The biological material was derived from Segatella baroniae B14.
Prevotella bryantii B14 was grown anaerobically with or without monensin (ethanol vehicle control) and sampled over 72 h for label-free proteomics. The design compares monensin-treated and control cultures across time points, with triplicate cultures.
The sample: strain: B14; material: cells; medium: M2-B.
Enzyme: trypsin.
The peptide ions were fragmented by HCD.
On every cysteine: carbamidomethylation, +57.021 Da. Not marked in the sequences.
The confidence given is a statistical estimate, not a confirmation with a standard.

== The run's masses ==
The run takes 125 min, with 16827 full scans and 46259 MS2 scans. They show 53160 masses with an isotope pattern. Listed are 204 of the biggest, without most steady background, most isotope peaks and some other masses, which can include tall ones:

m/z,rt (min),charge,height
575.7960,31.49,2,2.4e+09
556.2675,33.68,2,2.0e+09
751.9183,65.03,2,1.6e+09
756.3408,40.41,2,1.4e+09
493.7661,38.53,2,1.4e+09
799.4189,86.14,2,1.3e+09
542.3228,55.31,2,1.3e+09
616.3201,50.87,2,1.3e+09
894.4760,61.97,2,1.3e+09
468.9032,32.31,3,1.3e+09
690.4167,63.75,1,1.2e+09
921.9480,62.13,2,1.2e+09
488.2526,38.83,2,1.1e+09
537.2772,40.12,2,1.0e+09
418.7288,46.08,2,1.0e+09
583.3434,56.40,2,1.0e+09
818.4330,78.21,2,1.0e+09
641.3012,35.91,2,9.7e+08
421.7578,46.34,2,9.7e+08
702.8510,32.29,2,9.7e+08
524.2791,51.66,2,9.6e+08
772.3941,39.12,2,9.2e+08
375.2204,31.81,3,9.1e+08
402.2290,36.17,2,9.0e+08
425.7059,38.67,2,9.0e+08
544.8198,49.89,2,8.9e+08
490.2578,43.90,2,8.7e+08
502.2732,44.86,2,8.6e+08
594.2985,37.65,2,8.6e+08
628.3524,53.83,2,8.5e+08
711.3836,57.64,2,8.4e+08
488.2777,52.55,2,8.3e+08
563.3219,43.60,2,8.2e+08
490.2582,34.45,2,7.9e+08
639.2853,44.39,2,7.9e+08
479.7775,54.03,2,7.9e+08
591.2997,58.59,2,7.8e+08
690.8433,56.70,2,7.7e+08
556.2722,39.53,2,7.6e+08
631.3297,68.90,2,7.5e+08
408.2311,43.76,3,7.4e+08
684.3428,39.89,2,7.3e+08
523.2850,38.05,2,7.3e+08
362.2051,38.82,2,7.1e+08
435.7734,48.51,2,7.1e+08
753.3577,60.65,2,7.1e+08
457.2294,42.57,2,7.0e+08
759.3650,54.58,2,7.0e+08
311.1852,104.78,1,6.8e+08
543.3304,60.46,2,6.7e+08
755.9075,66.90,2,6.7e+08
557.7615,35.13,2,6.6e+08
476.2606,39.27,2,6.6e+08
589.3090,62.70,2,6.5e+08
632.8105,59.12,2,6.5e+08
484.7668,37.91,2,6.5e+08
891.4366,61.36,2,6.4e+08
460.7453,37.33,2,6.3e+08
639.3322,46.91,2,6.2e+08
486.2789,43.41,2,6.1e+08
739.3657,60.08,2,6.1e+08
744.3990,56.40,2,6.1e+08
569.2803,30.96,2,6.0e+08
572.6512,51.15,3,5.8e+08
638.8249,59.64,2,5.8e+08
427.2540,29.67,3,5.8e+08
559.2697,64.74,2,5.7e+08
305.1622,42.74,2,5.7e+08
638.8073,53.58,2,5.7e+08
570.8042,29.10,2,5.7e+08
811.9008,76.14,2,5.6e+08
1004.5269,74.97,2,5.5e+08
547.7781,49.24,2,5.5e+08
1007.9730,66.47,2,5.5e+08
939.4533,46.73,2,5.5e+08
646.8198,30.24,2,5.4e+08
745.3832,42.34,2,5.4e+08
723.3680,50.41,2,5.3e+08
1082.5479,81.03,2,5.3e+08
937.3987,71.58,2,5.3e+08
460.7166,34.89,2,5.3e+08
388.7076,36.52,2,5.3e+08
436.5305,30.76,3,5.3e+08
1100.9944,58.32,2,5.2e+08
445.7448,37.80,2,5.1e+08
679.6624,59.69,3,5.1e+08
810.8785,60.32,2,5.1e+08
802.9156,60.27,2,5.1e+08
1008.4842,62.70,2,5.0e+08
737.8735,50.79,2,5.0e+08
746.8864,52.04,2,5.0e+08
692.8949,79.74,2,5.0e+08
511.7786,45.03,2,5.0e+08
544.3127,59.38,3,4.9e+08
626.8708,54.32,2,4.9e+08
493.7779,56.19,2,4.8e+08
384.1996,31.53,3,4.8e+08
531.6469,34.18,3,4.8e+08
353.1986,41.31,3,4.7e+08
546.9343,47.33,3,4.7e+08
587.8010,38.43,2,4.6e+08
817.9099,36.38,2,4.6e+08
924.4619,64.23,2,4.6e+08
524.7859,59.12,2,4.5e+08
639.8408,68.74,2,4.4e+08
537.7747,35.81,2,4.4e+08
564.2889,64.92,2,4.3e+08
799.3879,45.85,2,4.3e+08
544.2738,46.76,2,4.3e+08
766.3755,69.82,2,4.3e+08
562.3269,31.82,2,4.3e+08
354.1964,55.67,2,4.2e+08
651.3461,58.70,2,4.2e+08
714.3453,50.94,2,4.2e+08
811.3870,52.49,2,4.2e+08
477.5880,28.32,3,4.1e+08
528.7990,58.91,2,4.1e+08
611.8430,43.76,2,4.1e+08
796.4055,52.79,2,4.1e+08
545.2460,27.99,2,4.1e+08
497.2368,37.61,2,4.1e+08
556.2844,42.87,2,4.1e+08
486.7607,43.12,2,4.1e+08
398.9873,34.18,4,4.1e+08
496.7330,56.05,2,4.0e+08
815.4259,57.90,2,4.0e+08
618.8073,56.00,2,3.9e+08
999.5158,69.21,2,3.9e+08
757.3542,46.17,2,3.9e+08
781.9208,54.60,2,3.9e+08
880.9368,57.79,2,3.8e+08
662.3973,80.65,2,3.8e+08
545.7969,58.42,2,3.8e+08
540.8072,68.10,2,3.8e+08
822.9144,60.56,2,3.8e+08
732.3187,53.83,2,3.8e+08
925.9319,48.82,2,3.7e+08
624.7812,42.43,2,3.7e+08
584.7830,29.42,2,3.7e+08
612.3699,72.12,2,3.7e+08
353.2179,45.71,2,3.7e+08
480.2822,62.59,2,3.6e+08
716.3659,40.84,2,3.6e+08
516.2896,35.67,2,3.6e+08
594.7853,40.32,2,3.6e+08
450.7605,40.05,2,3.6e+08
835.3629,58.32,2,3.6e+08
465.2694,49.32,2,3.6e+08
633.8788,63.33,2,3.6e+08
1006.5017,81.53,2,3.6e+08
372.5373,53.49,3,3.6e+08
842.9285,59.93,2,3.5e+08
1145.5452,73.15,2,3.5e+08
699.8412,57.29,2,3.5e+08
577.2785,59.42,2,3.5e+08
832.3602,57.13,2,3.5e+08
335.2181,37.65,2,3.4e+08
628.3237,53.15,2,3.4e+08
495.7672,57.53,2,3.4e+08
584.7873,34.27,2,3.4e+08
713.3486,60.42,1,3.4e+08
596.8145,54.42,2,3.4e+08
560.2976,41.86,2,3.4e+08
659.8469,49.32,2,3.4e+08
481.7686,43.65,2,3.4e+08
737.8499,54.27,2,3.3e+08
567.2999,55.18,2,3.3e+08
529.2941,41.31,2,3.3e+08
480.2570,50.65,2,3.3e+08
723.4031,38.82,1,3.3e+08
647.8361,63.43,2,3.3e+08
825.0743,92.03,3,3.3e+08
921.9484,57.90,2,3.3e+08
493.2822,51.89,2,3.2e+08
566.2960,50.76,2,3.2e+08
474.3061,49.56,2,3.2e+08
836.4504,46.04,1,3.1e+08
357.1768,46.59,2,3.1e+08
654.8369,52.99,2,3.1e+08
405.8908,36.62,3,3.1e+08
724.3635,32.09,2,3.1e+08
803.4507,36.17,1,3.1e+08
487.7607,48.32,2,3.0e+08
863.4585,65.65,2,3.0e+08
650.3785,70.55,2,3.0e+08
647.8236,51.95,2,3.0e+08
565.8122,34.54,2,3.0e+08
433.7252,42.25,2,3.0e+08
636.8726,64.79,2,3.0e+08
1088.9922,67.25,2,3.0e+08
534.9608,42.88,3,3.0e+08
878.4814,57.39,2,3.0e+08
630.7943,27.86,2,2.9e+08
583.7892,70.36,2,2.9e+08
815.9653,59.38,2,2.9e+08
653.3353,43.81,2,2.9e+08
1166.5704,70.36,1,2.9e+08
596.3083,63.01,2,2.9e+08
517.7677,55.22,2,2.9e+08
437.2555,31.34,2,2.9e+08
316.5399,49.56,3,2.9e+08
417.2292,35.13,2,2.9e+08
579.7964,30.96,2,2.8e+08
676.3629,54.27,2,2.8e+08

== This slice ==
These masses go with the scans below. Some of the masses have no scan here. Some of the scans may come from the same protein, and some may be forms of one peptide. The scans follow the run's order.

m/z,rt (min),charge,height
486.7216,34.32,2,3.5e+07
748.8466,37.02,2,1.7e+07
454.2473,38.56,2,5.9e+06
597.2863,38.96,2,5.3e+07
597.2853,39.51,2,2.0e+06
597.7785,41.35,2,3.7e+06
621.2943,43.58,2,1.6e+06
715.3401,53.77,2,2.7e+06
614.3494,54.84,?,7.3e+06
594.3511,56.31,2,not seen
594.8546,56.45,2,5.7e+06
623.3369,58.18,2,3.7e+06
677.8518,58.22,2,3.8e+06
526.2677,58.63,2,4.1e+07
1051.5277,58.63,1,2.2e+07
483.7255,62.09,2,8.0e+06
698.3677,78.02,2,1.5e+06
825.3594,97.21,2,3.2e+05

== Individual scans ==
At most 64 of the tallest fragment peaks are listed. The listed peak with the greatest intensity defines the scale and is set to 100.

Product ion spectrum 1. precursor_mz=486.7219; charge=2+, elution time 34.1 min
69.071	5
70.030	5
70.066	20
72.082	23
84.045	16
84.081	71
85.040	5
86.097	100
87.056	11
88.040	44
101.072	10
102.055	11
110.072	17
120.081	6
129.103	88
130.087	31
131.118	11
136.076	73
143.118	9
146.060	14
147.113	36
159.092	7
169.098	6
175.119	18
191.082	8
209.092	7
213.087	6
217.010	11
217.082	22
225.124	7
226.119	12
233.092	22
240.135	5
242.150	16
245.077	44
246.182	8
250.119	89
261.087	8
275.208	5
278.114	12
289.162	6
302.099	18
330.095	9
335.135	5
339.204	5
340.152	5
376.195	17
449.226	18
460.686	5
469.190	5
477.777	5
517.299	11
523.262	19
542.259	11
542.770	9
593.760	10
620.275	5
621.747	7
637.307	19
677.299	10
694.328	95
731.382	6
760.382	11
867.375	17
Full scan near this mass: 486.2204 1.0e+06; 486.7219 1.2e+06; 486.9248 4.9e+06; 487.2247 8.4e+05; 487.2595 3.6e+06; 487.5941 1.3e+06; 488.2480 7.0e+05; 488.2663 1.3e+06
Top hit: NYGNFSNR selected as M+1 (prob. 0.99)
Identified fragments:
69.071	5	unassigned
70.030	5	unassigned
70.066	20	unassigned
72.082	23	unassigned
84.045	16	unassigned
84.081	71	unassigned
85.040	5	unassigned
86.097	100	unassigned
87.056	11	a(1)
88.040	44	unassigned
101.072	10	unassigned
102.055	11	unassigned
110.072	17	unassigned
120.081	6	imm(F)
129.103	88	unassigned
130.087	31	unassigned
131.118	11	unassigned
136.076	73	imm(Y)
143.118	9	unassigned
146.060	14	unassigned
147.113	36	unassigned
159.092	7	unassigned
169.098	6	unassigned
175.119	18	y(1)
191.082	8	unassigned
209.092	7	unassigned
213.087	6	unassigned
217.010	11	unassigned
217.082	22	unassigned
225.124	7	unassigned
226.119	12	unassigned
233.092	22	unassigned
240.135	5	unassigned
242.150	16	unassigned
245.077	44	unassigned
246.182	8	unassigned
250.119	89	a(2)
261.087	8	b(2)-NH3
275.208	5	unassigned
278.114	12	b(2)
289.162	6	y(2)
302.099	18	unassigned
330.095	9	unassigned
335.135	5	b(3)
339.204	5	unassigned
340.152	5	unassigned
376.195	17	y(3)
449.226	18	unassigned
460.686	5	unassigned
469.190	5	unassigned
477.777	5	unassigned
517.299	11	unassigned
523.262	19	y(4)
542.259	11	unassigned
542.770	9	unassigned
593.760	10	unassigned
620.275	5	y(5)-NH3
621.747	7	unassigned
637.307	19	y(5)
677.299	10	y(6)-NH3
694.328	95	y(6)
731.382	6	unassigned
760.382	11	unassigned
867.375	17	unassigned

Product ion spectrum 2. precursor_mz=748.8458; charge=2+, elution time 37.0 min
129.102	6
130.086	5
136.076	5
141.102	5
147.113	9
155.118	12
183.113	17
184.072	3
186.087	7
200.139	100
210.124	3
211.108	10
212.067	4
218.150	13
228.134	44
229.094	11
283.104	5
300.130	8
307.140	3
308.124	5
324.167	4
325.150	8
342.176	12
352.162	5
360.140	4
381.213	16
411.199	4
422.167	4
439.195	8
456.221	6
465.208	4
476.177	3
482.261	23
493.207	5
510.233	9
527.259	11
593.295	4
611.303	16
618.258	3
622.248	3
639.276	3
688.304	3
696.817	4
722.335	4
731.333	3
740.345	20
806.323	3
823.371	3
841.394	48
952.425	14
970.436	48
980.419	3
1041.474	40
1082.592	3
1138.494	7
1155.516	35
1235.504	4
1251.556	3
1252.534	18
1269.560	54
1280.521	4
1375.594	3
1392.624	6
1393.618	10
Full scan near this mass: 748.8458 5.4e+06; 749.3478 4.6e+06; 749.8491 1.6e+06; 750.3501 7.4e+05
Top hit: NLNNAETEETYAK (prob. 0.99)
Identified fragments:
129.102	6	y(1)-H2O
130.086	5	y(1)-NH3
136.076	5	imm(Y)
141.102	5	unassigned
147.113	9	y(1)
155.118	12	unassigned
183.113	17	unassigned
184.072	3	unassigned
186.087	7	internal NA
200.139	100	a(2)
210.124	3	b(2)-H2O
211.108	10	b(2)-NH3
212.067	4	unassigned
218.150	13	y(2)
228.134	44	b(2)
229.094	11	internal NN
283.104	5	unassigned
300.130	8	internal NNA
307.140	3	unassigned
308.124	5	unassigned
324.167	4	b(3)-H2O
325.150	8	b(3)-NH3
342.176	12	b(3)
352.162	5	unassigned
360.140	4	internal ETE
381.213	16	y(3)
411.199	4	unassigned
422.167	4	unassigned
439.195	8	b(4)-NH3
456.221	6	b(4)
465.208	4	unassigned
476.177	3	unassigned
482.261	23	y(4)
493.207	5	unassigned
510.233	9	b(5)-NH3
527.259	11	b(5)
593.295	4	y(5)-H2O
611.303	16	y(5)
618.258	3	unassigned
622.248	3	unassigned
639.276	3	b(6)-NH3
688.304	3	unassigned
696.817	4	unassigned
722.335	4	y(6)-H2O
731.333	3	unassigned
740.345	20	y(6)
806.323	3	unassigned
823.371	3	unassigned
841.394	48	y(7)
952.425	14	y(8)-H2O
970.436	48	y(8)
980.419	3	unassigned
1041.474	40	y(9)
1082.592	3	unassigned
1138.494	7	y(10)-NH3
1155.516	35	y(10)
1235.504	4	unassigned
1251.556	3	y(11)-H2O
1252.534	18	y(11)-NH3
1269.560	54	y(11)
1280.521	4	unassigned
1375.594	3	unassigned
1392.624	6	unassigned
1393.618	10	unassigned

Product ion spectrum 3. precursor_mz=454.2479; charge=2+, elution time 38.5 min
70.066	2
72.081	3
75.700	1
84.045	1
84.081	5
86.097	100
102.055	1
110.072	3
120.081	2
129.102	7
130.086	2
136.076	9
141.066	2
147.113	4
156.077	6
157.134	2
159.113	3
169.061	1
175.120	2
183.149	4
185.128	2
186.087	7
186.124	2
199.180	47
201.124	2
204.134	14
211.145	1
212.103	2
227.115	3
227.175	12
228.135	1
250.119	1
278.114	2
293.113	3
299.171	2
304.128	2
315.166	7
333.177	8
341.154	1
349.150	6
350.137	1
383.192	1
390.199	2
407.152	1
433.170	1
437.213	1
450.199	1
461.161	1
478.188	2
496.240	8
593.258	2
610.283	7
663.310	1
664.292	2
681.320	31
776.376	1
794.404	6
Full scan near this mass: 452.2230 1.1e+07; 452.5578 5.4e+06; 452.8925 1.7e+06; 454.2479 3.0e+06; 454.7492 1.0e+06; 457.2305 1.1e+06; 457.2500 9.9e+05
Top hit: LLANYEGK (prob. 0.99)
Identified fragments:
70.066	2	unassigned
72.081	3	unassigned
75.700	1	unassigned
84.045	1	imm(E-H2O)
84.081	5	imm(K-NH3)
86.097	100	imm(L/I)
102.055	1	imm(E)
110.072	3	unassigned
120.081	2	unassigned
129.102	7	y(1)-H2O
130.086	2	y(1)-NH3
136.076	9	imm(Y)
141.066	2	unassigned
147.113	4	y(1)
156.077	6	unassigned
157.134	2	internal LA-CO
159.113	3	unassigned
169.061	1	unassigned
175.120	2	unassigned
183.149	4	unassigned
185.128	2	internal LA
186.087	7	internal AN
186.124	2	y(2)-H2O
199.180	47	a(2)
201.124	2	unassigned
204.134	14	y(2)
211.145	1	unassigned
212.103	2	unassigned
227.115	3	unassigned
227.175	12	b(2)
228.135	1	unassigned
250.119	1	internal NY-CO
278.114	2	internal NY
293.113	3	internal YE
299.171	2	internal LAN
304.128	2	unassigned
315.166	7	y(3)-H2O
333.177	8	y(3)
341.154	1	unassigned
349.150	6	internal ANY
350.137	1	internal YEG
383.192	1	unassigned
390.199	2	unassigned
407.152	1	unassigned
433.170	1	unassigned
437.213	1	unassigned
450.199	1	unassigned
461.161	1	unassigned
478.188	2	unassigned
496.240	8	y(4)
593.258	2	y(5)-NH3
610.283	7	y(5)
663.310	1	y(6)-H2O
664.292	2	y(6)-NH3
681.320	31	y(6)
776.376	1	unassigned
794.404	6	y(7)

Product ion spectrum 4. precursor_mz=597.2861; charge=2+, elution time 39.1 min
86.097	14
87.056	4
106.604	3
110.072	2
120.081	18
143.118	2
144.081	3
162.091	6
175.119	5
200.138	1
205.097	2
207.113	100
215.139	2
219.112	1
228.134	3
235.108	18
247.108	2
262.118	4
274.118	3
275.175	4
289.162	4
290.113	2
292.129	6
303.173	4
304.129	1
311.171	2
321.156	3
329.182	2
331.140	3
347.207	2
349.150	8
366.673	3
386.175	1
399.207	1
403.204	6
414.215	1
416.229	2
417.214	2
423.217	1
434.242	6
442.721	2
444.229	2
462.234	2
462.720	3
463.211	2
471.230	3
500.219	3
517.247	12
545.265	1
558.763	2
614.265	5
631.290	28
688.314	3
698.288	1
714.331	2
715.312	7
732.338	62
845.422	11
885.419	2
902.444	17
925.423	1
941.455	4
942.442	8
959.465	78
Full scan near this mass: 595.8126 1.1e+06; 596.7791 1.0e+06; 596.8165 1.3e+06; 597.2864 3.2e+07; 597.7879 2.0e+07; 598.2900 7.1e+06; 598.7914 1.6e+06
Top hit: SFGGLTNNNNR (prob. 0.99)
Identified fragments:
86.097	14	imm(L/I)
87.056	4	imm(N)
106.604	3	unassigned
110.072	2	unassigned
120.081	18	imm(F)
143.118	2	unassigned
144.081	3	unassigned
162.091	6	unassigned
175.119	5	y(1)
200.138	1	unassigned
205.097	2	internal FG
207.113	100	a(2)
215.139	2	internal LT
219.112	1	unassigned
228.134	3	internal GGL
235.108	18	b(2)
247.108	2	unassigned
262.118	4	internal FGG
274.118	3	b(3)-H2O
275.175	4	unassigned
289.162	4	y(2)
290.113	2	unassigned
292.129	6	b(3)
303.173	4	unassigned
304.129	1	unassigned
311.171	2	internal LTN-H2O
321.156	3	a(4)
329.182	2	internal LTN
331.140	3	b(4)-H2O
347.207	2	unassigned
349.150	8	b(4)
366.673	3	y(6)²⁺
386.175	1	y(3)-NH3
399.207	1	unassigned
403.204	6	y(3)
414.215	1	unassigned
416.229	2	unassigned
417.214	2	unassigned
423.217	1	y(7)²⁺
434.242	6	a(5)
442.721	2	y(8)-H2O²⁺
444.229	2	unassigned
462.234	2	b(5)
462.720	3	unassigned
463.211	2	unassigned
471.230	3	y(9)-H2O²⁺
500.219	3	y(4)-NH3
517.247	12	y(4)
545.265	1	unassigned
558.763	2	unassigned
614.265	5	y(5)-NH3
631.290	28	y(5)
688.314	3	unassigned
698.288	1	unassigned
714.331	2	y(6)-H2O
715.312	7	y(6)-NH3
732.338	62	y(6)
845.422	11	y(7)
885.419	2	y(8)-NH3
902.444	17	y(8)
925.423	1	unassigned
941.455	4	y(9)-H2O
942.442	8	y(9)-NH3
959.465	78	y(9)

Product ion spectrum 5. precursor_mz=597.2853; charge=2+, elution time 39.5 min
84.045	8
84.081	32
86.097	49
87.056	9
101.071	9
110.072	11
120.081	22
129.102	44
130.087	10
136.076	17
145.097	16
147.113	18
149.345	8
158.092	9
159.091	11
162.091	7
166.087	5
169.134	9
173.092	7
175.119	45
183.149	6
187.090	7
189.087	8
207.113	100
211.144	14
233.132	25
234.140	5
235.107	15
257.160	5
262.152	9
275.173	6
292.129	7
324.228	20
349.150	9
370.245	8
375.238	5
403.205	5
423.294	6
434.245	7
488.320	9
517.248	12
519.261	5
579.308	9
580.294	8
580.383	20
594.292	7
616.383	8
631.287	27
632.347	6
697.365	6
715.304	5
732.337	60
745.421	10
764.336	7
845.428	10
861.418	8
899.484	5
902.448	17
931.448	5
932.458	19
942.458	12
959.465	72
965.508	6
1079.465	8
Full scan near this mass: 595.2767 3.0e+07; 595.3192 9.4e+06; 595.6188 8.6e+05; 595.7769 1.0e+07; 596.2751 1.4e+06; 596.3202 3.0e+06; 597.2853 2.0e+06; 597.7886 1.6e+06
The same precursor as scan 4 and at about the same time. Shared peaks include scan 4's y(1), y(3), y(4), y(5), y(6), y(7), y(8) and y(9).
Top hit: SFGGLTNNNNR (prob. 0.99)
Identified fragments:
84.045	8	unassigned
84.081	32	unassigned
86.097	49	imm(L/I)
87.056	9	imm(N)
101.071	9	unassigned
110.072	11	unassigned
120.081	22	imm(F)
129.102	44	unassigned
130.087	10	unassigned
136.076	17	unassigned
145.097	16	unassigned
147.113	18	unassigned
149.345	8	unassigned
158.092	9	y(1)-NH3
159.091	11	unassigned
162.091	7	unassigned
166.087	5	unassigned
169.134	9	unassigned
173.092	7	unassigned
175.119	45	y(1)
183.149	6	unassigned
187.090	7	unassigned
189.087	8	unassigned
207.113	100	a(2)
211.144	14	unassigned
233.132	25	unassigned
234.140	5	unassigned
235.107	15	b(2)
257.160	5	unassigned
262.152	9	unassigned
275.173	6	unassigned
292.129	7	b(3)
324.228	20	unassigned
349.150	9	b(4)
370.245	8	unassigned
375.238	5	unassigned
403.205	5	y(3)
423.294	6	unassigned
434.245	7	unassigned
488.320	9	unassigned
517.248	12	y(4)
519.261	5	unassigned
579.308	9	unassigned
580.294	8	unassigned
580.383	20	unassigned
594.292	7	unassigned
616.383	8	unassigned
631.287	27	y(5)
632.347	6	unassigned
697.365	6	unassigned
715.304	5	unassigned
732.337	60	y(6)
745.421	10	unassigned
764.336	7	unassigned
845.428	10	y(7)
861.418	8	unassigned
899.484	5	unassigned
902.448	17	y(8)
931.448	5	unassigned
932.458	19	unassigned
942.458	12	unassigned
959.465	72	y(9)
965.508	6	unassigned
1079.465	8	unassigned

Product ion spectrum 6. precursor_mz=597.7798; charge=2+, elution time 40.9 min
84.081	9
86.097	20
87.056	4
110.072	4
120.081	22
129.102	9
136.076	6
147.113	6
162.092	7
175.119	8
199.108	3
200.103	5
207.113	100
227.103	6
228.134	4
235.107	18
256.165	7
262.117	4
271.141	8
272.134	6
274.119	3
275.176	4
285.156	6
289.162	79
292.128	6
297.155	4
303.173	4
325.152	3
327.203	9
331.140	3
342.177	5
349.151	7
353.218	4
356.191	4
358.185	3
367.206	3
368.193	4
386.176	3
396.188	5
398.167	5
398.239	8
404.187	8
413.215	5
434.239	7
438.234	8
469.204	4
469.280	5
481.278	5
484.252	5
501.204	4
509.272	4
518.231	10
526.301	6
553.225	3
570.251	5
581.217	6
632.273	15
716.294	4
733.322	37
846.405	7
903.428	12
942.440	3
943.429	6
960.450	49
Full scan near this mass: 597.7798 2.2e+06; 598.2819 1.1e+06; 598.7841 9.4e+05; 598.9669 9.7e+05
Relative to scan 4, this peptide measures about 0.99 Da heavier. Shared peaks include that scan's b(2), b(3), b(4), y(1) and y(2). Shifted by that mass: scan 4's y(3) to 404.187, y(4) to 518.231, y(5) to 632.273, y(6) to 733.322, y(7) to 846.405.
Top hit: SFGGLTNNN(deam)NR (prob. 0.98)
Identified fragments:
84.081	9	unassigned
86.097	20	imm(L/I)
87.056	4	imm(N)
110.072	4	unassigned
120.081	22	imm(F)
129.102	9	unassigned
136.076	6	unassigned
147.113	6	unassigned
162.092	7	unassigned
175.119	8	y(1)
199.108	3	unassigned
200.103	5	unassigned
207.113	100	a(2)
227.103	6	unassigned
228.134	4	internal GGL
235.107	18	b(2)
256.165	7	unassigned
262.117	4	internal FGG
271.141	8	unassigned
272.134	6	y(2)-NH3
274.119	3	b(3)-H2O
275.176	4	unassigned
285.156	6	unassigned
289.162	79	y(2)
292.128	6	b(3)
297.155	4	unassigned
303.173	4	unassigned
325.152	3	unassigned
327.203	9	unassigned
331.140	3	b(4)-H2O
342.177	5	unassigned
349.151	7	b(4)
353.218	4	unassigned
356.191	4	unassigned
358.185	3	unassigned
367.206	3	unassigned
368.193	4	unassigned
386.176	3	y(3)-H2O
396.188	5	unassigned
398.167	5	unassigned
398.239	8	unassigned
404.187	8	y(3)
413.215	5	unassigned
434.239	7	unassigned
438.234	8	unassigned
469.204	4	unassigned
469.280	5	unassigned
481.278	5	unassigned
484.252	5	unassigned
501.204	4	y(4)-NH3
509.272	4	unassigned
518.231	10	y(4)
526.301	6	unassigned
553.225	3	unassigned
570.251	5	unassigned
581.217	6	unassigned
632.273	15	y(5)
716.294	4	y(6)-NH3
733.322	37	y(6)
846.405	7	y(7)
903.428	12	y(8)
942.440	3	y(9)-H2O
943.429	6	y(9)-NH3
960.450	49	y(9)

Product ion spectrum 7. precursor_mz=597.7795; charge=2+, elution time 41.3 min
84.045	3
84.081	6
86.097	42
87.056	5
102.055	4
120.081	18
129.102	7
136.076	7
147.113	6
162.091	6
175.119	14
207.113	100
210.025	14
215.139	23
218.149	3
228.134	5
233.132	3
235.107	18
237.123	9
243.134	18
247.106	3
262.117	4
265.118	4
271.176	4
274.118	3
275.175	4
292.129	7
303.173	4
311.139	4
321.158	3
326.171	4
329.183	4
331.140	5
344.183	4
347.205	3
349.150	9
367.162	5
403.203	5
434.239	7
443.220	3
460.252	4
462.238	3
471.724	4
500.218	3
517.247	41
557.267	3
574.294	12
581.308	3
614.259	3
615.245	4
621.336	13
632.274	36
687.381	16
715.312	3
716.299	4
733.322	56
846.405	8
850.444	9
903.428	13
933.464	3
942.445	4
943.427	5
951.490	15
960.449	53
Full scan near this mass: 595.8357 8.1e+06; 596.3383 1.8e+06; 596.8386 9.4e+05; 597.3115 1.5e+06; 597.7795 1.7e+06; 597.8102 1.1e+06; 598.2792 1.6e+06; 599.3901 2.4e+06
Same precursor as scan 6 and at about the same time. A modification may sit on another residue here, which would move the fragments between the two sites. Shared peaks include scan 6's b(3), b(4), y(1), y(5), y(6), y(7), y(8) and y(9).
Top hit: SFGGLTN(deam)NNNR (prob. 0.98)
Identified fragments:
84.045	3	unassigned
84.081	6	unassigned
86.097	42	imm(L/I)
87.056	5	imm(N)
102.055	4	unassigned
120.081	18	imm(F)
129.102	7	unassigned
136.076	7	unassigned
147.113	6	unassigned
162.091	6	unassigned
175.119	14	y(1)
207.113	100	a(2)
210.025	14	unassigned
215.139	23	internal LT
218.149	3	unassigned
228.134	5	internal GGL
233.132	3	unassigned
235.107	18	b(2)
237.123	9	unassigned
243.134	18	unassigned
247.106	3	unassigned
262.117	4	internal FGG
265.118	4	unassigned
271.176	4	unassigned
274.118	3	b(3)-H2O
275.175	4	unassigned
292.129	7	b(3)
303.173	4	unassigned
311.139	4	unassigned
321.158	3	a(4)
326.171	4	unassigned
329.183	4	internal GGLT
331.140	5	b(4)-H2O
344.183	4	unassigned
347.205	3	unassigned
349.150	9	b(4)
367.162	5	y(6)²⁺
403.203	5	y(3)
434.239	7	a(5)
443.220	3	unassigned
460.252	4	unassigned
462.238	3	b(5)
471.724	4	y(9)-H2O²⁺
500.218	3	y(4)-NH3
517.247	41	y(4)
557.267	3	unassigned
574.294	12	unassigned
581.308	3	unassigned
614.259	3	unassigned
615.245	4	y(5)-NH3
621.336	13	unassigned
632.274	36	y(5)
687.381	16	unassigned
715.312	3	y(6)-H2O
716.299	4	y(6)-NH3
733.322	56	y(6)
846.405	8	y(7)
850.444	9	unassigned
903.428	13	y(8)
933.464	3	unassigned
942.445	4	y(9)-H2O
943.427	5	y(9)-NH3
951.490	15	unassigned
960.449	53	y(9)

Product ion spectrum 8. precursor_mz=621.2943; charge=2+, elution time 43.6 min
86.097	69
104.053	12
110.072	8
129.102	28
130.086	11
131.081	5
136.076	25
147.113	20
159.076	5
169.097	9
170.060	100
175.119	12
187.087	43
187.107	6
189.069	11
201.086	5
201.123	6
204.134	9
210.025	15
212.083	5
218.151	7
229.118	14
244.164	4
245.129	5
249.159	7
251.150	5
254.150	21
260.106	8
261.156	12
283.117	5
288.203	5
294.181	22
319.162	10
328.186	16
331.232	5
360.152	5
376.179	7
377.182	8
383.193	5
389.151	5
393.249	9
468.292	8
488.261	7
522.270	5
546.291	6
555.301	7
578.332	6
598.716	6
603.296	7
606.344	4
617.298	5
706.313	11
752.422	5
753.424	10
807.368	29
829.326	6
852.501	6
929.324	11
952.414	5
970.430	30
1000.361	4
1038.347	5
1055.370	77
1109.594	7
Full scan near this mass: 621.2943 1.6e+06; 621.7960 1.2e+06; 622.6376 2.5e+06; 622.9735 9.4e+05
Top hit: GTIYTCNIDGK (prob. 0.99)
Identified fragments:
86.097	69	imm(L/I)
104.053	12	unassigned
110.072	8	unassigned
129.102	28	y(1)-H2O
130.086	11	y(1)-NH3
131.081	5	a(2)
136.076	25	imm(Y)
147.113	20	y(1)
159.076	5	b(2)
169.097	9	unassigned
170.060	100	unassigned
175.119	12	unassigned
187.087	43	unassigned
187.107	6	y(2)-NH3
189.069	11	unassigned
201.086	5	unassigned
201.123	6	unassigned
204.134	9	y(2)
210.025	15	unassigned
212.083	5	unassigned
218.151	7	unassigned
229.118	14	unassigned
244.164	4	a(3)
245.129	5	unassigned
249.159	7	unassigned
251.150	5	unassigned
254.150	21	b(3)-H2O
260.106	8	unassigned
261.156	12	unassigned
283.117	5	unassigned
288.203	5	unassigned
294.181	22	unassigned
319.162	10	y(3)
328.186	16	unassigned
331.232	5	unassigned
360.152	5	unassigned
376.179	7	unassigned
377.182	8	unassigned
383.193	5	unassigned
389.151	5	unassigned
393.249	9	unassigned
468.292	8	unassigned
488.261	7	unassigned
522.270	5	unassigned
546.291	6	y(5)
555.301	7	unassigned
578.332	6	unassigned
598.716	6	unassigned
603.296	7	unassigned
606.344	4	unassigned
617.298	5	unassigned
706.313	11	y(6)
752.422	5	unassigned
753.424	10	unassigned
807.368	29	y(7)
829.326	6	unassigned
852.501	6	unassigned
929.324	11	unassigned
952.414	5	y(8)-H2O
970.430	30	y(8)
1000.361	4	unassigned
1038.347	5	unassigned
1055.370	77	unassigned
1109.594	7	unassigned
Likely also present: MGAEVFHHLAK (2+), giving b(2) 189.069, y(2) 218.151, b(3) 260.106, y(3) 331.232, b(4) 389.151, y(4) 468.292, y(6) 752.422

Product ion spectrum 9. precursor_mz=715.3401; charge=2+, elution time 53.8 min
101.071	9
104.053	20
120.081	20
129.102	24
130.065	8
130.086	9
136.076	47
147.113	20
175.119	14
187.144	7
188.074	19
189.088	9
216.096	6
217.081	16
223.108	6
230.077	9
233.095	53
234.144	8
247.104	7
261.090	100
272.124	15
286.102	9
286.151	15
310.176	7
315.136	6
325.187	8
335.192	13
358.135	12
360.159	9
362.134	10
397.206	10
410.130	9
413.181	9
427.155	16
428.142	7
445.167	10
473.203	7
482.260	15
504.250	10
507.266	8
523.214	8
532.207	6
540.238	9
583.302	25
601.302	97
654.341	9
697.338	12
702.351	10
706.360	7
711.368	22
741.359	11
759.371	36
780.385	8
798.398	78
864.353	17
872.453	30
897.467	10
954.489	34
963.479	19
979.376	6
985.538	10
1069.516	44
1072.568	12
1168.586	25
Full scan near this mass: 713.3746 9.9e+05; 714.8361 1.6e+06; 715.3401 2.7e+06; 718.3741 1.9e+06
Top hit: MEVDGVSGATFTSK selected as M+1 (prob. 0.99)
Identified fragments:
101.071	9	unassigned
104.053	20	imm(M)
120.081	20	imm(F)
129.102	24	y(1)-H2O
130.065	8	unassigned
130.086	9	y(1)-NH3
136.076	47	unassigned
147.113	20	y(1)
175.119	14	unassigned
187.144	7	unassigned
188.074	19	unassigned
189.088	9	internal TS
216.096	6	internal SGA
217.081	16	unassigned
223.108	6	unassigned
230.077	9	unassigned
233.095	53	a(2)
234.144	8	y(2)
247.104	7	unassigned
261.090	100	b(2)
272.124	15	internal VDG
286.102	9	unassigned
286.151	15	unassigned
310.176	7	unassigned
315.136	6	unassigned
325.187	8	unassigned
335.192	13	y(3)
358.135	12	unassigned
360.159	9	b(3)
362.134	10	unassigned
397.206	10	unassigned
410.130	9	unassigned
413.181	9	unassigned
427.155	16	unassigned
428.142	7	unassigned
445.167	10	unassigned
473.203	7	unassigned
482.260	15	y(4)
504.250	10	unassigned
507.266	8	unassigned
523.214	8	unassigned
532.207	6	b(5)
540.238	9	unassigned
583.302	25	y(5)
601.302	97	unassigned
654.341	9	y(6)
697.338	12	unassigned
702.351	10	unassigned
706.360	7	unassigned
711.368	22	y(7)
741.359	11	unassigned
759.371	36	unassigned
780.385	8	y(8)-H2O
798.398	78	y(8)
864.353	17	unassigned
872.453	30	unassigned
897.467	10	y(9)
954.489	34	y(10)
963.479	19	unassigned
979.376	6	unassigned
985.538	10	unassigned
1069.516	44	y(11)
1072.568	12	unassigned
1168.586	25	y(12)

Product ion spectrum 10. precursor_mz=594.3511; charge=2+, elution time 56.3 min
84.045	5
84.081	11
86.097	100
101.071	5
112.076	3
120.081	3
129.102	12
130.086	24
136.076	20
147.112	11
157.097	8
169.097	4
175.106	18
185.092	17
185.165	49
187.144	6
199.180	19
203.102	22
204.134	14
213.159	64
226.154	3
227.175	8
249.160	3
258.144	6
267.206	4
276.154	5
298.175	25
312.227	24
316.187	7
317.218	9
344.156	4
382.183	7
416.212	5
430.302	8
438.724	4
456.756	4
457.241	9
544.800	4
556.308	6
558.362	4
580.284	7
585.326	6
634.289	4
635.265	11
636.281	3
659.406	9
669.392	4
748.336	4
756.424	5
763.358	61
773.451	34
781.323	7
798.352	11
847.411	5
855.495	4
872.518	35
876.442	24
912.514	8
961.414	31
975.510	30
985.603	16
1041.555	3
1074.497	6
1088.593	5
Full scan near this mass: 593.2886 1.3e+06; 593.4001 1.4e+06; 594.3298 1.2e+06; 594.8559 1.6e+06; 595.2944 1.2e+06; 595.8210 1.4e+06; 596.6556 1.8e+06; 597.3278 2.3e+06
Top hit: TTIVNTQLLGK (prob. 0.99)
Identified fragments:
84.045	5	imm(Q-NH3)
84.081	11	imm(K-NH3)
86.097	100	imm(L/I)
101.071	5	imm(Q)
112.076	3	unassigned
120.081	3	unassigned
129.102	12	y(1)-H2O
130.086	24	y(1)-NH3
136.076	20	unassigned
147.112	11	y(1)
157.097	8	unassigned
169.097	4	unassigned
175.106	18	a(2)
185.092	17	b(2)-H2O
185.165	49	internal IV-CO
187.144	6	unassigned
199.180	19	internal LL-CO
203.102	22	b(2)
204.134	14	y(2)
213.159	64	internal IV
226.154	3	unassigned
227.175	8	internal LL
249.160	3	unassigned
258.144	6	unassigned
267.206	4	unassigned
276.154	5	unassigned
298.175	25	b(3)-H2O
312.227	24	unassigned
316.187	7	b(3)
317.218	9	y(3)
344.156	4	internal NTQ
382.183	7	unassigned
416.212	5	unassigned
430.302	8	y(4)
438.724	4	unassigned
456.756	4	unassigned
457.241	9	internal NTQL
544.800	4	unassigned
556.308	6	unassigned
558.362	4	y(5)
580.284	7	unassigned
585.326	6	unassigned
634.289	4	unassigned
635.265	11	unassigned
636.281	3	unassigned
659.406	9	y(6)
669.392	4	unassigned
748.336	4	unassigned
756.424	5	y(7)-NH3
763.358	61	unassigned
773.451	34	y(7)
781.323	7	unassigned
798.352	11	unassigned
847.411	5	unassigned
855.495	4	y(8)-NH3
872.518	35	y(8)
876.442	24	unassigned
912.514	8	unassigned
961.414	31	unassigned
975.510	30	unassigned
985.603	16	y(9)
1041.555	3	unassigned
1074.497	6	unassigned
1088.593	5	unassigned

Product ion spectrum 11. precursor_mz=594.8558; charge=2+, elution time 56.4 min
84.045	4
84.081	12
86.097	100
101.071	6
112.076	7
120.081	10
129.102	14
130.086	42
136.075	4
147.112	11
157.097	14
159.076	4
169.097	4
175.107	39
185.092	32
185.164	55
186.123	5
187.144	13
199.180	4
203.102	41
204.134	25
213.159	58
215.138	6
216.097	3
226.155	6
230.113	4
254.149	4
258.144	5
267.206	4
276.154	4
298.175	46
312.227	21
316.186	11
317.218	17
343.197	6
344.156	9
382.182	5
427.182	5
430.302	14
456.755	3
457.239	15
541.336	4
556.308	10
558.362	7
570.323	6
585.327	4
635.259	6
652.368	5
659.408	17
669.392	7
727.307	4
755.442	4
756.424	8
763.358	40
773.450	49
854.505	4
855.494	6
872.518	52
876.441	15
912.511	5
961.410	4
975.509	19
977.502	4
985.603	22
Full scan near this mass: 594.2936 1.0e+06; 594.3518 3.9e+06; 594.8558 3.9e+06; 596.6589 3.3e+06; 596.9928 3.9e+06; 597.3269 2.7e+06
Top hit: TTIVNTQLLGK selected as M+1 (prob. 0.99)
Identified fragments:
84.045	4	imm(Q-NH3)
84.081	12	imm(K-NH3)
86.097	100	imm(L/I)
101.071	6	imm(Q)
112.076	7	unassigned
120.081	10	unassigned
129.102	14	y(1)-H2O
130.086	42	y(1)-NH3
136.075	4	unassigned
147.112	11	y(1)
157.097	14	unassigned
159.076	4	unassigned
169.097	4	unassigned
175.107	39	a(2)
185.092	32	b(2)-H2O
185.164	55	internal IV-CO
186.123	5	y(2)-H2O
187.144	13	internal TI-CO
199.180	4	unassigned
203.102	41	b(2)
204.134	25	y(2)
213.159	58	internal IV
215.138	6	internal TI
216.097	3	internal NT
226.155	6	unassigned
230.113	4	internal TQ
254.149	4	unassigned
258.144	5	unassigned
267.206	4	unassigned
276.154	4	unassigned
298.175	46	b(3)-H2O
312.227	21	unassigned
316.186	11	b(3)
317.218	17	y(3)
343.197	6	internal TQL
344.156	9	internal NTQ
382.182	5	unassigned
427.182	5	unassigned
430.302	14	y(4)
456.755	3	unassigned
457.239	15	internal NTQL
541.336	4	y(5)-NH3
556.308	10	unassigned
558.362	7	y(5)
570.323	6	unassigned
585.327	4	unassigned
635.259	6	unassigned
652.368	5	unassigned
659.408	17	y(6)
669.392	7	unassigned
727.307	4	unassigned
755.442	4	y(7)-H2O
756.424	8	y(7)-NH3
763.358	40	unassigned
773.450	49	y(7)
854.505	4	y(8)-H2O
855.494	6	y(8)-NH3
872.518	52	y(8)
876.441	15	unassigned
912.511	5	unassigned
961.410	4	unassigned
975.509	19	unassigned
977.502	4	unassigned
985.603	22	y(9)

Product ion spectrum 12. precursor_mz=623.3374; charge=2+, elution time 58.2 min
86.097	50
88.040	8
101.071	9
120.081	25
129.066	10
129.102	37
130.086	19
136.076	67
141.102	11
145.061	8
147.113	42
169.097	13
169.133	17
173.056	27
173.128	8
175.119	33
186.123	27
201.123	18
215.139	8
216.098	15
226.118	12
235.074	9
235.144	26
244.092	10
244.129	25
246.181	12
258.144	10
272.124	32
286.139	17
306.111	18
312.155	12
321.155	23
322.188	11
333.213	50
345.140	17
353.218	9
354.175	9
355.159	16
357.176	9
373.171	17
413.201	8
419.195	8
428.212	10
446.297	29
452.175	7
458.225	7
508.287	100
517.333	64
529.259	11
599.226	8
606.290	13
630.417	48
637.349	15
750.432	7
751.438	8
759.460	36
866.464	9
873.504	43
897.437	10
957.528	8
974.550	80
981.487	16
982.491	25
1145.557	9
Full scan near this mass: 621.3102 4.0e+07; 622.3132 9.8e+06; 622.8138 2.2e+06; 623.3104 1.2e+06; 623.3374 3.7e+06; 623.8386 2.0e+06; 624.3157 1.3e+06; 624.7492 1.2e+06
Top hit: DGVTNEIALSVK (prob. 0.99)
Identified fragments:
86.097	50	imm(L/I)
88.040	8	a(1)
101.071	9	unassigned
120.081	25	unassigned
129.066	10	unassigned
129.102	37	y(1)-H2O
130.086	19	y(1)-NH3
136.076	67	unassigned
141.102	11	unassigned
145.061	8	a(2)
147.113	42	y(1)
169.097	13	unassigned
169.133	17	unassigned
173.056	27	b(2)
173.128	8	internal VT-CO
175.119	33	unassigned
186.123	27	unassigned
201.123	18	internal VT
215.139	8	unassigned
216.098	15	internal TN
226.118	12	unassigned
235.074	9	unassigned
235.144	26	unassigned
244.092	10	internal NE
244.129	25	a(3)
246.181	12	y(2)
258.144	10	internal GVT
272.124	32	b(3)
286.139	17	unassigned
306.111	18	unassigned
312.155	12	unassigned
321.155	23	unassigned
322.188	11	unassigned
333.213	50	y(3)
345.140	17	internal TNE
353.218	9	unassigned
354.175	9	unassigned
355.159	16	b(4)-H2O
357.176	9	internal NEI
373.171	17	b(4)
413.201	8	unassigned
419.195	8	unassigned
428.212	10	internal NEIA
446.297	29	y(4)
452.175	7	unassigned
458.225	7	internal TNEI
508.287	100	unassigned
517.333	64	y(5)
529.259	11	unassigned
599.226	8	b(6)-NH3
606.290	13	unassigned
630.417	48	y(6)
637.349	15	unassigned
750.432	7	unassigned
751.438	8	unassigned
759.460	36	y(7)
866.464	9	unassigned
873.504	43	y(8)
897.437	10	unassigned
957.528	8	y(9)-NH3
974.550	80	y(9)
981.487	16	unassigned
982.491	25	b(10)-H2O
1145.557	9	unassigned

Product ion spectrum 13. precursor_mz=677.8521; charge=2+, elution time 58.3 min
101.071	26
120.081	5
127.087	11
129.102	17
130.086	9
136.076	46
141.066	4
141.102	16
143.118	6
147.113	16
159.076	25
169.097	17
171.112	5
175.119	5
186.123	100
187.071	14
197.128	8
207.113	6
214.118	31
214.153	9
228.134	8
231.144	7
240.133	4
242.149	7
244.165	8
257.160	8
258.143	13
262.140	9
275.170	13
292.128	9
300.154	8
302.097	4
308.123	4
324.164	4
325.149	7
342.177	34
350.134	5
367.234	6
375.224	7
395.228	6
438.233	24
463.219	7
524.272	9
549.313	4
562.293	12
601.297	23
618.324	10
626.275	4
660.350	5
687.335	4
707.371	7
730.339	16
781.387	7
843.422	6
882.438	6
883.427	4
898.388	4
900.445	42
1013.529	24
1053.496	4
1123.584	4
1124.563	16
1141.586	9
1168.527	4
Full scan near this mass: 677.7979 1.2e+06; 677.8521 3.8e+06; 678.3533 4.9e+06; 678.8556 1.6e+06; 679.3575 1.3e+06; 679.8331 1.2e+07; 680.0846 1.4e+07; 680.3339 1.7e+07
Top hit: NVQLGLEYYQK (prob. 0.99)
Identified fragments:
101.071	26	imm(Q)
120.081	5	unassigned
127.087	11	unassigned
129.102	17	y(1)-H2O
130.086	9	y(1)-NH3
136.076	46	imm(Y)
141.066	4	unassigned
141.102	16	unassigned
143.118	6	internal LG-CO
147.113	16	y(1)
159.076	25	unassigned
169.097	17	unassigned
171.112	5	internal LG
175.119	5	unassigned
186.123	100	a(2)
187.071	14	unassigned
197.128	8	unassigned
207.113	6	unassigned
214.118	31	b(2)
214.153	9	internal QL-CO
228.134	8	internal VQ
231.144	7	unassigned
240.133	4	unassigned
242.149	7	internal QL
244.165	8	unassigned
257.160	8	y(2)-H2O
258.143	13	y(2)-NH3
262.140	9	unassigned
275.170	13	y(2)
292.128	9	internal YQ
300.154	8	internal GLE
302.097	4	unassigned
308.123	4	unassigned
324.164	4	b(3)-H2O
325.149	7	b(3)-NH3
342.177	34	b(3)
350.134	5	unassigned
367.234	6	unassigned
375.224	7	unassigned
395.228	6	unassigned
438.233	24	y(3)
463.219	7	internal GLEY
524.272	9	unassigned
549.313	4	unassigned
562.293	12	y(9)-H2O²⁺
601.297	23	y(4)
618.324	10	unassigned
626.275	4	unassigned
660.350	5	unassigned
687.335	4	unassigned
707.371	7	unassigned
730.339	16	y(5)
781.387	7	unassigned
843.422	6	y(6)
882.438	6	y(7)-H2O
883.427	4	unassigned
898.388	4	unassigned
900.445	42	y(7)
1013.529	24	y(8)
1053.496	4	unassigned
1123.584	4	y(9)-H2O
1124.563	16	y(9)-NH3
1141.586	9	y(9)
1168.527	4	unassigned

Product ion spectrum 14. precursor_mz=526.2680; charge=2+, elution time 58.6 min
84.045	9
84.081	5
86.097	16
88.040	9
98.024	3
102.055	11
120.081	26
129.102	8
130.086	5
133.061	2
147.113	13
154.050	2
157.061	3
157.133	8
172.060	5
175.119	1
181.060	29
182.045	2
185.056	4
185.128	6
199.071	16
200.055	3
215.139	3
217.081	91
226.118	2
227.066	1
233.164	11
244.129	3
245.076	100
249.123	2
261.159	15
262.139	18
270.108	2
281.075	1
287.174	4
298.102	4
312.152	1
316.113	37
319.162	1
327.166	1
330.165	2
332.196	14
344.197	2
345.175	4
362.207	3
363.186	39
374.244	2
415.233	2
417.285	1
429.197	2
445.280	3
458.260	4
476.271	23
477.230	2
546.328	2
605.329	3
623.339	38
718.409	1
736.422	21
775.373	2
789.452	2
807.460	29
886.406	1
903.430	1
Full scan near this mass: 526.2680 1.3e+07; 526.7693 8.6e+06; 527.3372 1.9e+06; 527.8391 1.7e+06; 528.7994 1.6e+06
Top hit: DEALFLTDK (prob. 0.99)
Identified fragments:
84.045	9	imm(E-H2O)
84.081	5	imm(K-NH3)
86.097	16	imm(L/I)
88.040	9	a(1)
98.024	3	unassigned
102.055	11	imm(E)
120.081	26	imm(F)
129.102	8	y(1)-H2O
130.086	5	y(1)-NH3
133.061	2	unassigned
147.113	13	y(1)
154.050	2	unassigned
157.061	3	unassigned
157.133	8	internal AL-CO
172.060	5	unassigned
175.119	1	unassigned
181.060	29	unassigned
182.045	2	unassigned
185.056	4	unassigned
185.128	6	internal AL
199.071	16	unassigned
200.055	3	unassigned
215.139	3	internal LT
217.081	91	a(2)
226.118	2	unassigned
227.066	1	b(2)-H2O
233.164	11	internal LF-CO
244.129	3	y(2)-H2O
245.076	100	b(2)
249.123	2	unassigned
261.159	15	internal LF
262.139	18	y(2)
270.108	2	unassigned
281.075	1	unassigned
287.174	4	unassigned
298.102	4	b(3)-H2O
312.152	1	internal LTD-H2O
316.113	37	b(3)
319.162	1	unassigned
327.166	1	unassigned
330.165	2	internal LTD
332.196	14	internal ALF
344.197	2	internal FLT-H2O
345.175	4	y(3)-H2O
362.207	3	internal FLT
363.186	39	y(3)
374.244	2	internal LFL
415.233	2	unassigned
417.285	1	unassigned
429.197	2	b(4)
445.280	3	internal ALFL
458.260	4	y(4)-H2O
476.271	23	y(4)
477.230	2	internal FLTD
546.328	2	unassigned
605.329	3	y(5)-H2O
623.339	38	y(5)
718.409	1	y(6)-H2O
736.422	21	y(6)
775.373	2	unassigned
789.452	2	y(7)-H2O
807.460	29	y(7)
886.406	1	unassigned
903.430	1	unassigned

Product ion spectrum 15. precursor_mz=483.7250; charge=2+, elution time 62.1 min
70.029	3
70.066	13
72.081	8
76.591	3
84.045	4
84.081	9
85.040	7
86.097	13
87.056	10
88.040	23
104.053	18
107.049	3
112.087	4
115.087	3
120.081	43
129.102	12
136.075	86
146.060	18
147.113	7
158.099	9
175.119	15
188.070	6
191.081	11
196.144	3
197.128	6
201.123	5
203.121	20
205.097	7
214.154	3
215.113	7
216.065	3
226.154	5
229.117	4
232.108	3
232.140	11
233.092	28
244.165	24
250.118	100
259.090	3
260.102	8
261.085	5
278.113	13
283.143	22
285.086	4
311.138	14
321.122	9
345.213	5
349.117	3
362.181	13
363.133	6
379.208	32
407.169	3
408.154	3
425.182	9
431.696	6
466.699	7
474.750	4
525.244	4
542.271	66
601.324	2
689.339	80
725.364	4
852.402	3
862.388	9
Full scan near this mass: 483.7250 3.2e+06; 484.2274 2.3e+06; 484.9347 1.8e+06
Top hit: NYFYFGR (prob. 0.99)
Identified fragments:
70.029	3	unassigned
70.066	13	unassigned
72.081	8	unassigned
76.591	3	unassigned
84.045	4	unassigned
84.081	9	unassigned
85.040	7	unassigned
86.097	13	unassigned
87.056	10	a(1)
88.040	23	unassigned
104.053	18	unassigned
107.049	3	unassigned
112.087	4	imm(R-NH3)
115.087	3	unassigned
120.081	43	imm(F)
129.102	12	unassigned
136.075	86	imm(Y)
146.060	18	unassigned
147.113	7	unassigned
158.099	9	unassigned
175.119	15	y(1)
188.070	6	unassigned
191.081	11	unassigned
196.144	3	unassigned
197.128	6	unassigned
201.123	5	unassigned
203.121	20	unassigned
205.097	7	internal FG
214.154	3	unassigned
215.113	7	y(2)-NH3
216.065	3	unassigned
226.154	5	unassigned
229.117	4	unassigned
232.108	3	unassigned
232.140	11	y(2)
233.092	28	unassigned
244.165	24	unassigned
250.118	100	a(2)
259.090	3	unassigned
260.102	8	b(2)-H2O
261.085	5	b(2)-NH3
278.113	13	b(2)
283.143	22	internal YF-CO
285.086	4	unassigned
311.138	14	internal YF
321.122	9	unassigned
345.213	5	unassigned
349.117	3	unassigned
362.181	13	y(3)-NH3
363.133	6	unassigned
379.208	32	y(3)
407.169	3	b(3)-H2O
408.154	3	b(3)-NH3
425.182	9	b(3)
431.696	6	unassigned
466.699	7	unassigned
474.750	4	unassigned
525.244	4	y(4)-NH3
542.271	66	y(4)
601.324	2	unassigned
689.339	80	y(5)
725.364	4	unassigned
852.402	3	y(6)
862.388	9	unassigned

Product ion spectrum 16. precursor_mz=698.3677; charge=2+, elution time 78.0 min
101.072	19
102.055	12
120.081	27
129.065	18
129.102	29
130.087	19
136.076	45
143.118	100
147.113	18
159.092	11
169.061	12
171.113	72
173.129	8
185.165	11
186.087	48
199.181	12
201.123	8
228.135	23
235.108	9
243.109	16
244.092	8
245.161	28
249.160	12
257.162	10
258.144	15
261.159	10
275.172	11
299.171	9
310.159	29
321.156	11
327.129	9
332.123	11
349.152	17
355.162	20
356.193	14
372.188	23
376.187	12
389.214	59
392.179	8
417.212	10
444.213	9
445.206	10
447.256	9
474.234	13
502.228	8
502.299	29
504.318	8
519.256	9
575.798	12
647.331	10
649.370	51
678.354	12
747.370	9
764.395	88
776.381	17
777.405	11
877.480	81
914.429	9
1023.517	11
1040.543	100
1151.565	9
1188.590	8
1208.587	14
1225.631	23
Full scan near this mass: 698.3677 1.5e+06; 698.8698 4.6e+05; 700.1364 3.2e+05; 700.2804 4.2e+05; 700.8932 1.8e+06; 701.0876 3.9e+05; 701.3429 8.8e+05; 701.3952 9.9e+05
Top hit: GLGQYLDFLNQK (prob. 0.99)
Identified fragments:
101.072	19	imm(Q)
102.055	12	unassigned
120.081	27	imm(F)
129.065	18	unassigned
129.102	29	y(1)-H2O
130.087	19	y(1)-NH3
136.076	45	imm(Y)
143.118	100	a(2)
147.113	18	y(1)
159.092	11	unassigned
169.061	12	unassigned
171.113	72	b(2)
173.129	8	unassigned
185.165	11	unassigned
186.087	48	internal GQ
199.181	12	unassigned
201.123	8	unassigned
228.135	23	b(3)
235.108	9	unassigned
243.109	16	internal NQ
244.092	8	unassigned
245.161	28	unassigned
249.160	12	unassigned
257.162	10	y(2)-H2O
258.144	15	y(2)-NH3
261.159	10	internal FL
275.172	11	y(2)
299.171	9	internal LGQ
310.159	29	unassigned
321.156	11	unassigned
327.129	9	unassigned
332.123	11	unassigned
349.152	17	internal GQY
355.162	20	unassigned
356.193	14	b(4)
372.188	23	y(3)-NH3
376.187	12	internal LDF
389.214	59	y(3)
392.179	8	internal YLD
417.212	10	unassigned
444.213	9	unassigned
445.206	10	unassigned
447.256	9	unassigned
474.234	13	unassigned
502.228	8	b(5)-NH3
502.299	29	y(4)
504.318	8	unassigned
519.256	9	b(5)
575.798	12	y(9)-H2O²⁺
647.331	10	unassigned
649.370	51	y(5)
678.354	12	unassigned
747.370	9	b(7)
764.395	88	y(6)
776.381	17	unassigned
777.405	11	unassigned
877.480	81	y(7)
914.429	9	unassigned
1023.517	11	y(8)-NH3
1040.543	100	y(8)
1151.565	9	y(9)-NH3
1188.590	8	unassigned
1208.587	14	y(10)-NH3
1225.631	23	y(10)

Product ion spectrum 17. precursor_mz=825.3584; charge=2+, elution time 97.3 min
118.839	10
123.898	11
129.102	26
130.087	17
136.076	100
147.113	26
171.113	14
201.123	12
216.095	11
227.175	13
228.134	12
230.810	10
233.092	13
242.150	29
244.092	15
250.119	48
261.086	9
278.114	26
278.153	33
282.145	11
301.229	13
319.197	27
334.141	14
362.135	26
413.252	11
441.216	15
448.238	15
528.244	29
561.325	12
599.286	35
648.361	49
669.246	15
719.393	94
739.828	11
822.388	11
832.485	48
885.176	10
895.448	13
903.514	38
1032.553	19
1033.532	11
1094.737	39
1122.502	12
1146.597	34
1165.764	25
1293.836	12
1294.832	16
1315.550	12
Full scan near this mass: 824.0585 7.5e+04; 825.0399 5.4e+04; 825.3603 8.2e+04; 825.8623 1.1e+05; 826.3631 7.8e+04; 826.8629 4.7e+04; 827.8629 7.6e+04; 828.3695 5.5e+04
Top hit: unknown
Seems to contain ions of: NYSGYETLNTALNEAIASLETAK (3+), giving y(1) 147.113, b(2) 278.114, y(3) 319.197, y(4) 448.238, y(5) 561.325, y(6) 648.361, y(7) 719.393, y(9) 903.514, y(10) 1032.553, y(11) 1146.597

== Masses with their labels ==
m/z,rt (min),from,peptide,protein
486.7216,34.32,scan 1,NYGNFSNR selected as M+1,Uncharacterized protein (D8DUV2)
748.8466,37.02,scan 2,NLNNAETEETYAK,nqrC
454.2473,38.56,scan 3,LLANYEGK,FMN-binding domain protein (D8DYE1)
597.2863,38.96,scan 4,SFGGLTNNNNR,Uncharacterized protein (D8DUV2)
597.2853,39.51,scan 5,SFGGLTNNNNR,Uncharacterized protein (D8DUV2)
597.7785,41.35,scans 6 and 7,SFGGLTN(deam)NNNR,Uncharacterized protein (D8DUV2)
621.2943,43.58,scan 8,GTIYTCNIDGK,nqrC
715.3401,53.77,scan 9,MEVDGVSGATFTSK selected as M+1,FMN-binding domain protein (D8DYE1)
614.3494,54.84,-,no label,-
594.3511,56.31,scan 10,TTIVNTQLLGK,FMN-binding domain protein (D8DYE1)
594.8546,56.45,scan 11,TTIVNTQLLGK selected as M+1,FMN-binding domain protein (D8DYE1)
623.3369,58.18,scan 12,DGVTNEIALSVK,nqrC
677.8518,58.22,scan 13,NVQLGLEYYQK,FMN-binding domain protein (D8DYE1)
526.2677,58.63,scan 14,DEALFLTDK,Uncharacterized protein (D8DUV2)
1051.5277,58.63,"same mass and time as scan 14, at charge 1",DEALFLTDK,Uncharacterized protein (D8DUV2)
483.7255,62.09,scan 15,NYFYFGR,Uncharacterized protein (D8DUV2)
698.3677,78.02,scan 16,GLGQYLDFLNQK,nqrC
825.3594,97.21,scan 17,no label,-

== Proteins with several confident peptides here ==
- Scans 1, 4, 5, 6, 7, 14 and 15: 4 peptides of Uncharacterized protein (PBR_1855, D8DUV2, Segatella baroniae). These scans cover residues 28-36, 121-127, 199-209 and 243-250 of its 306 residues.
- Scans 2, 8, 12 and 16: 4 peptides of Na(+)-translocating NADH-quinone reductase subunit C (nqrC, D8DWB9, Segatella baroniae). These scans cover residues 55-67, 80-90, 155-166 and 199-210 of its 210 residues.
- Scans 3, 9, 10, 11 and 13: 4 peptides of FMN-binding domain protein (PBR_1762, D8DYE1, Segatella baroniae). These scans cover residues 35-45, 86-93, 101-114 and 119-129 of its 131 residues.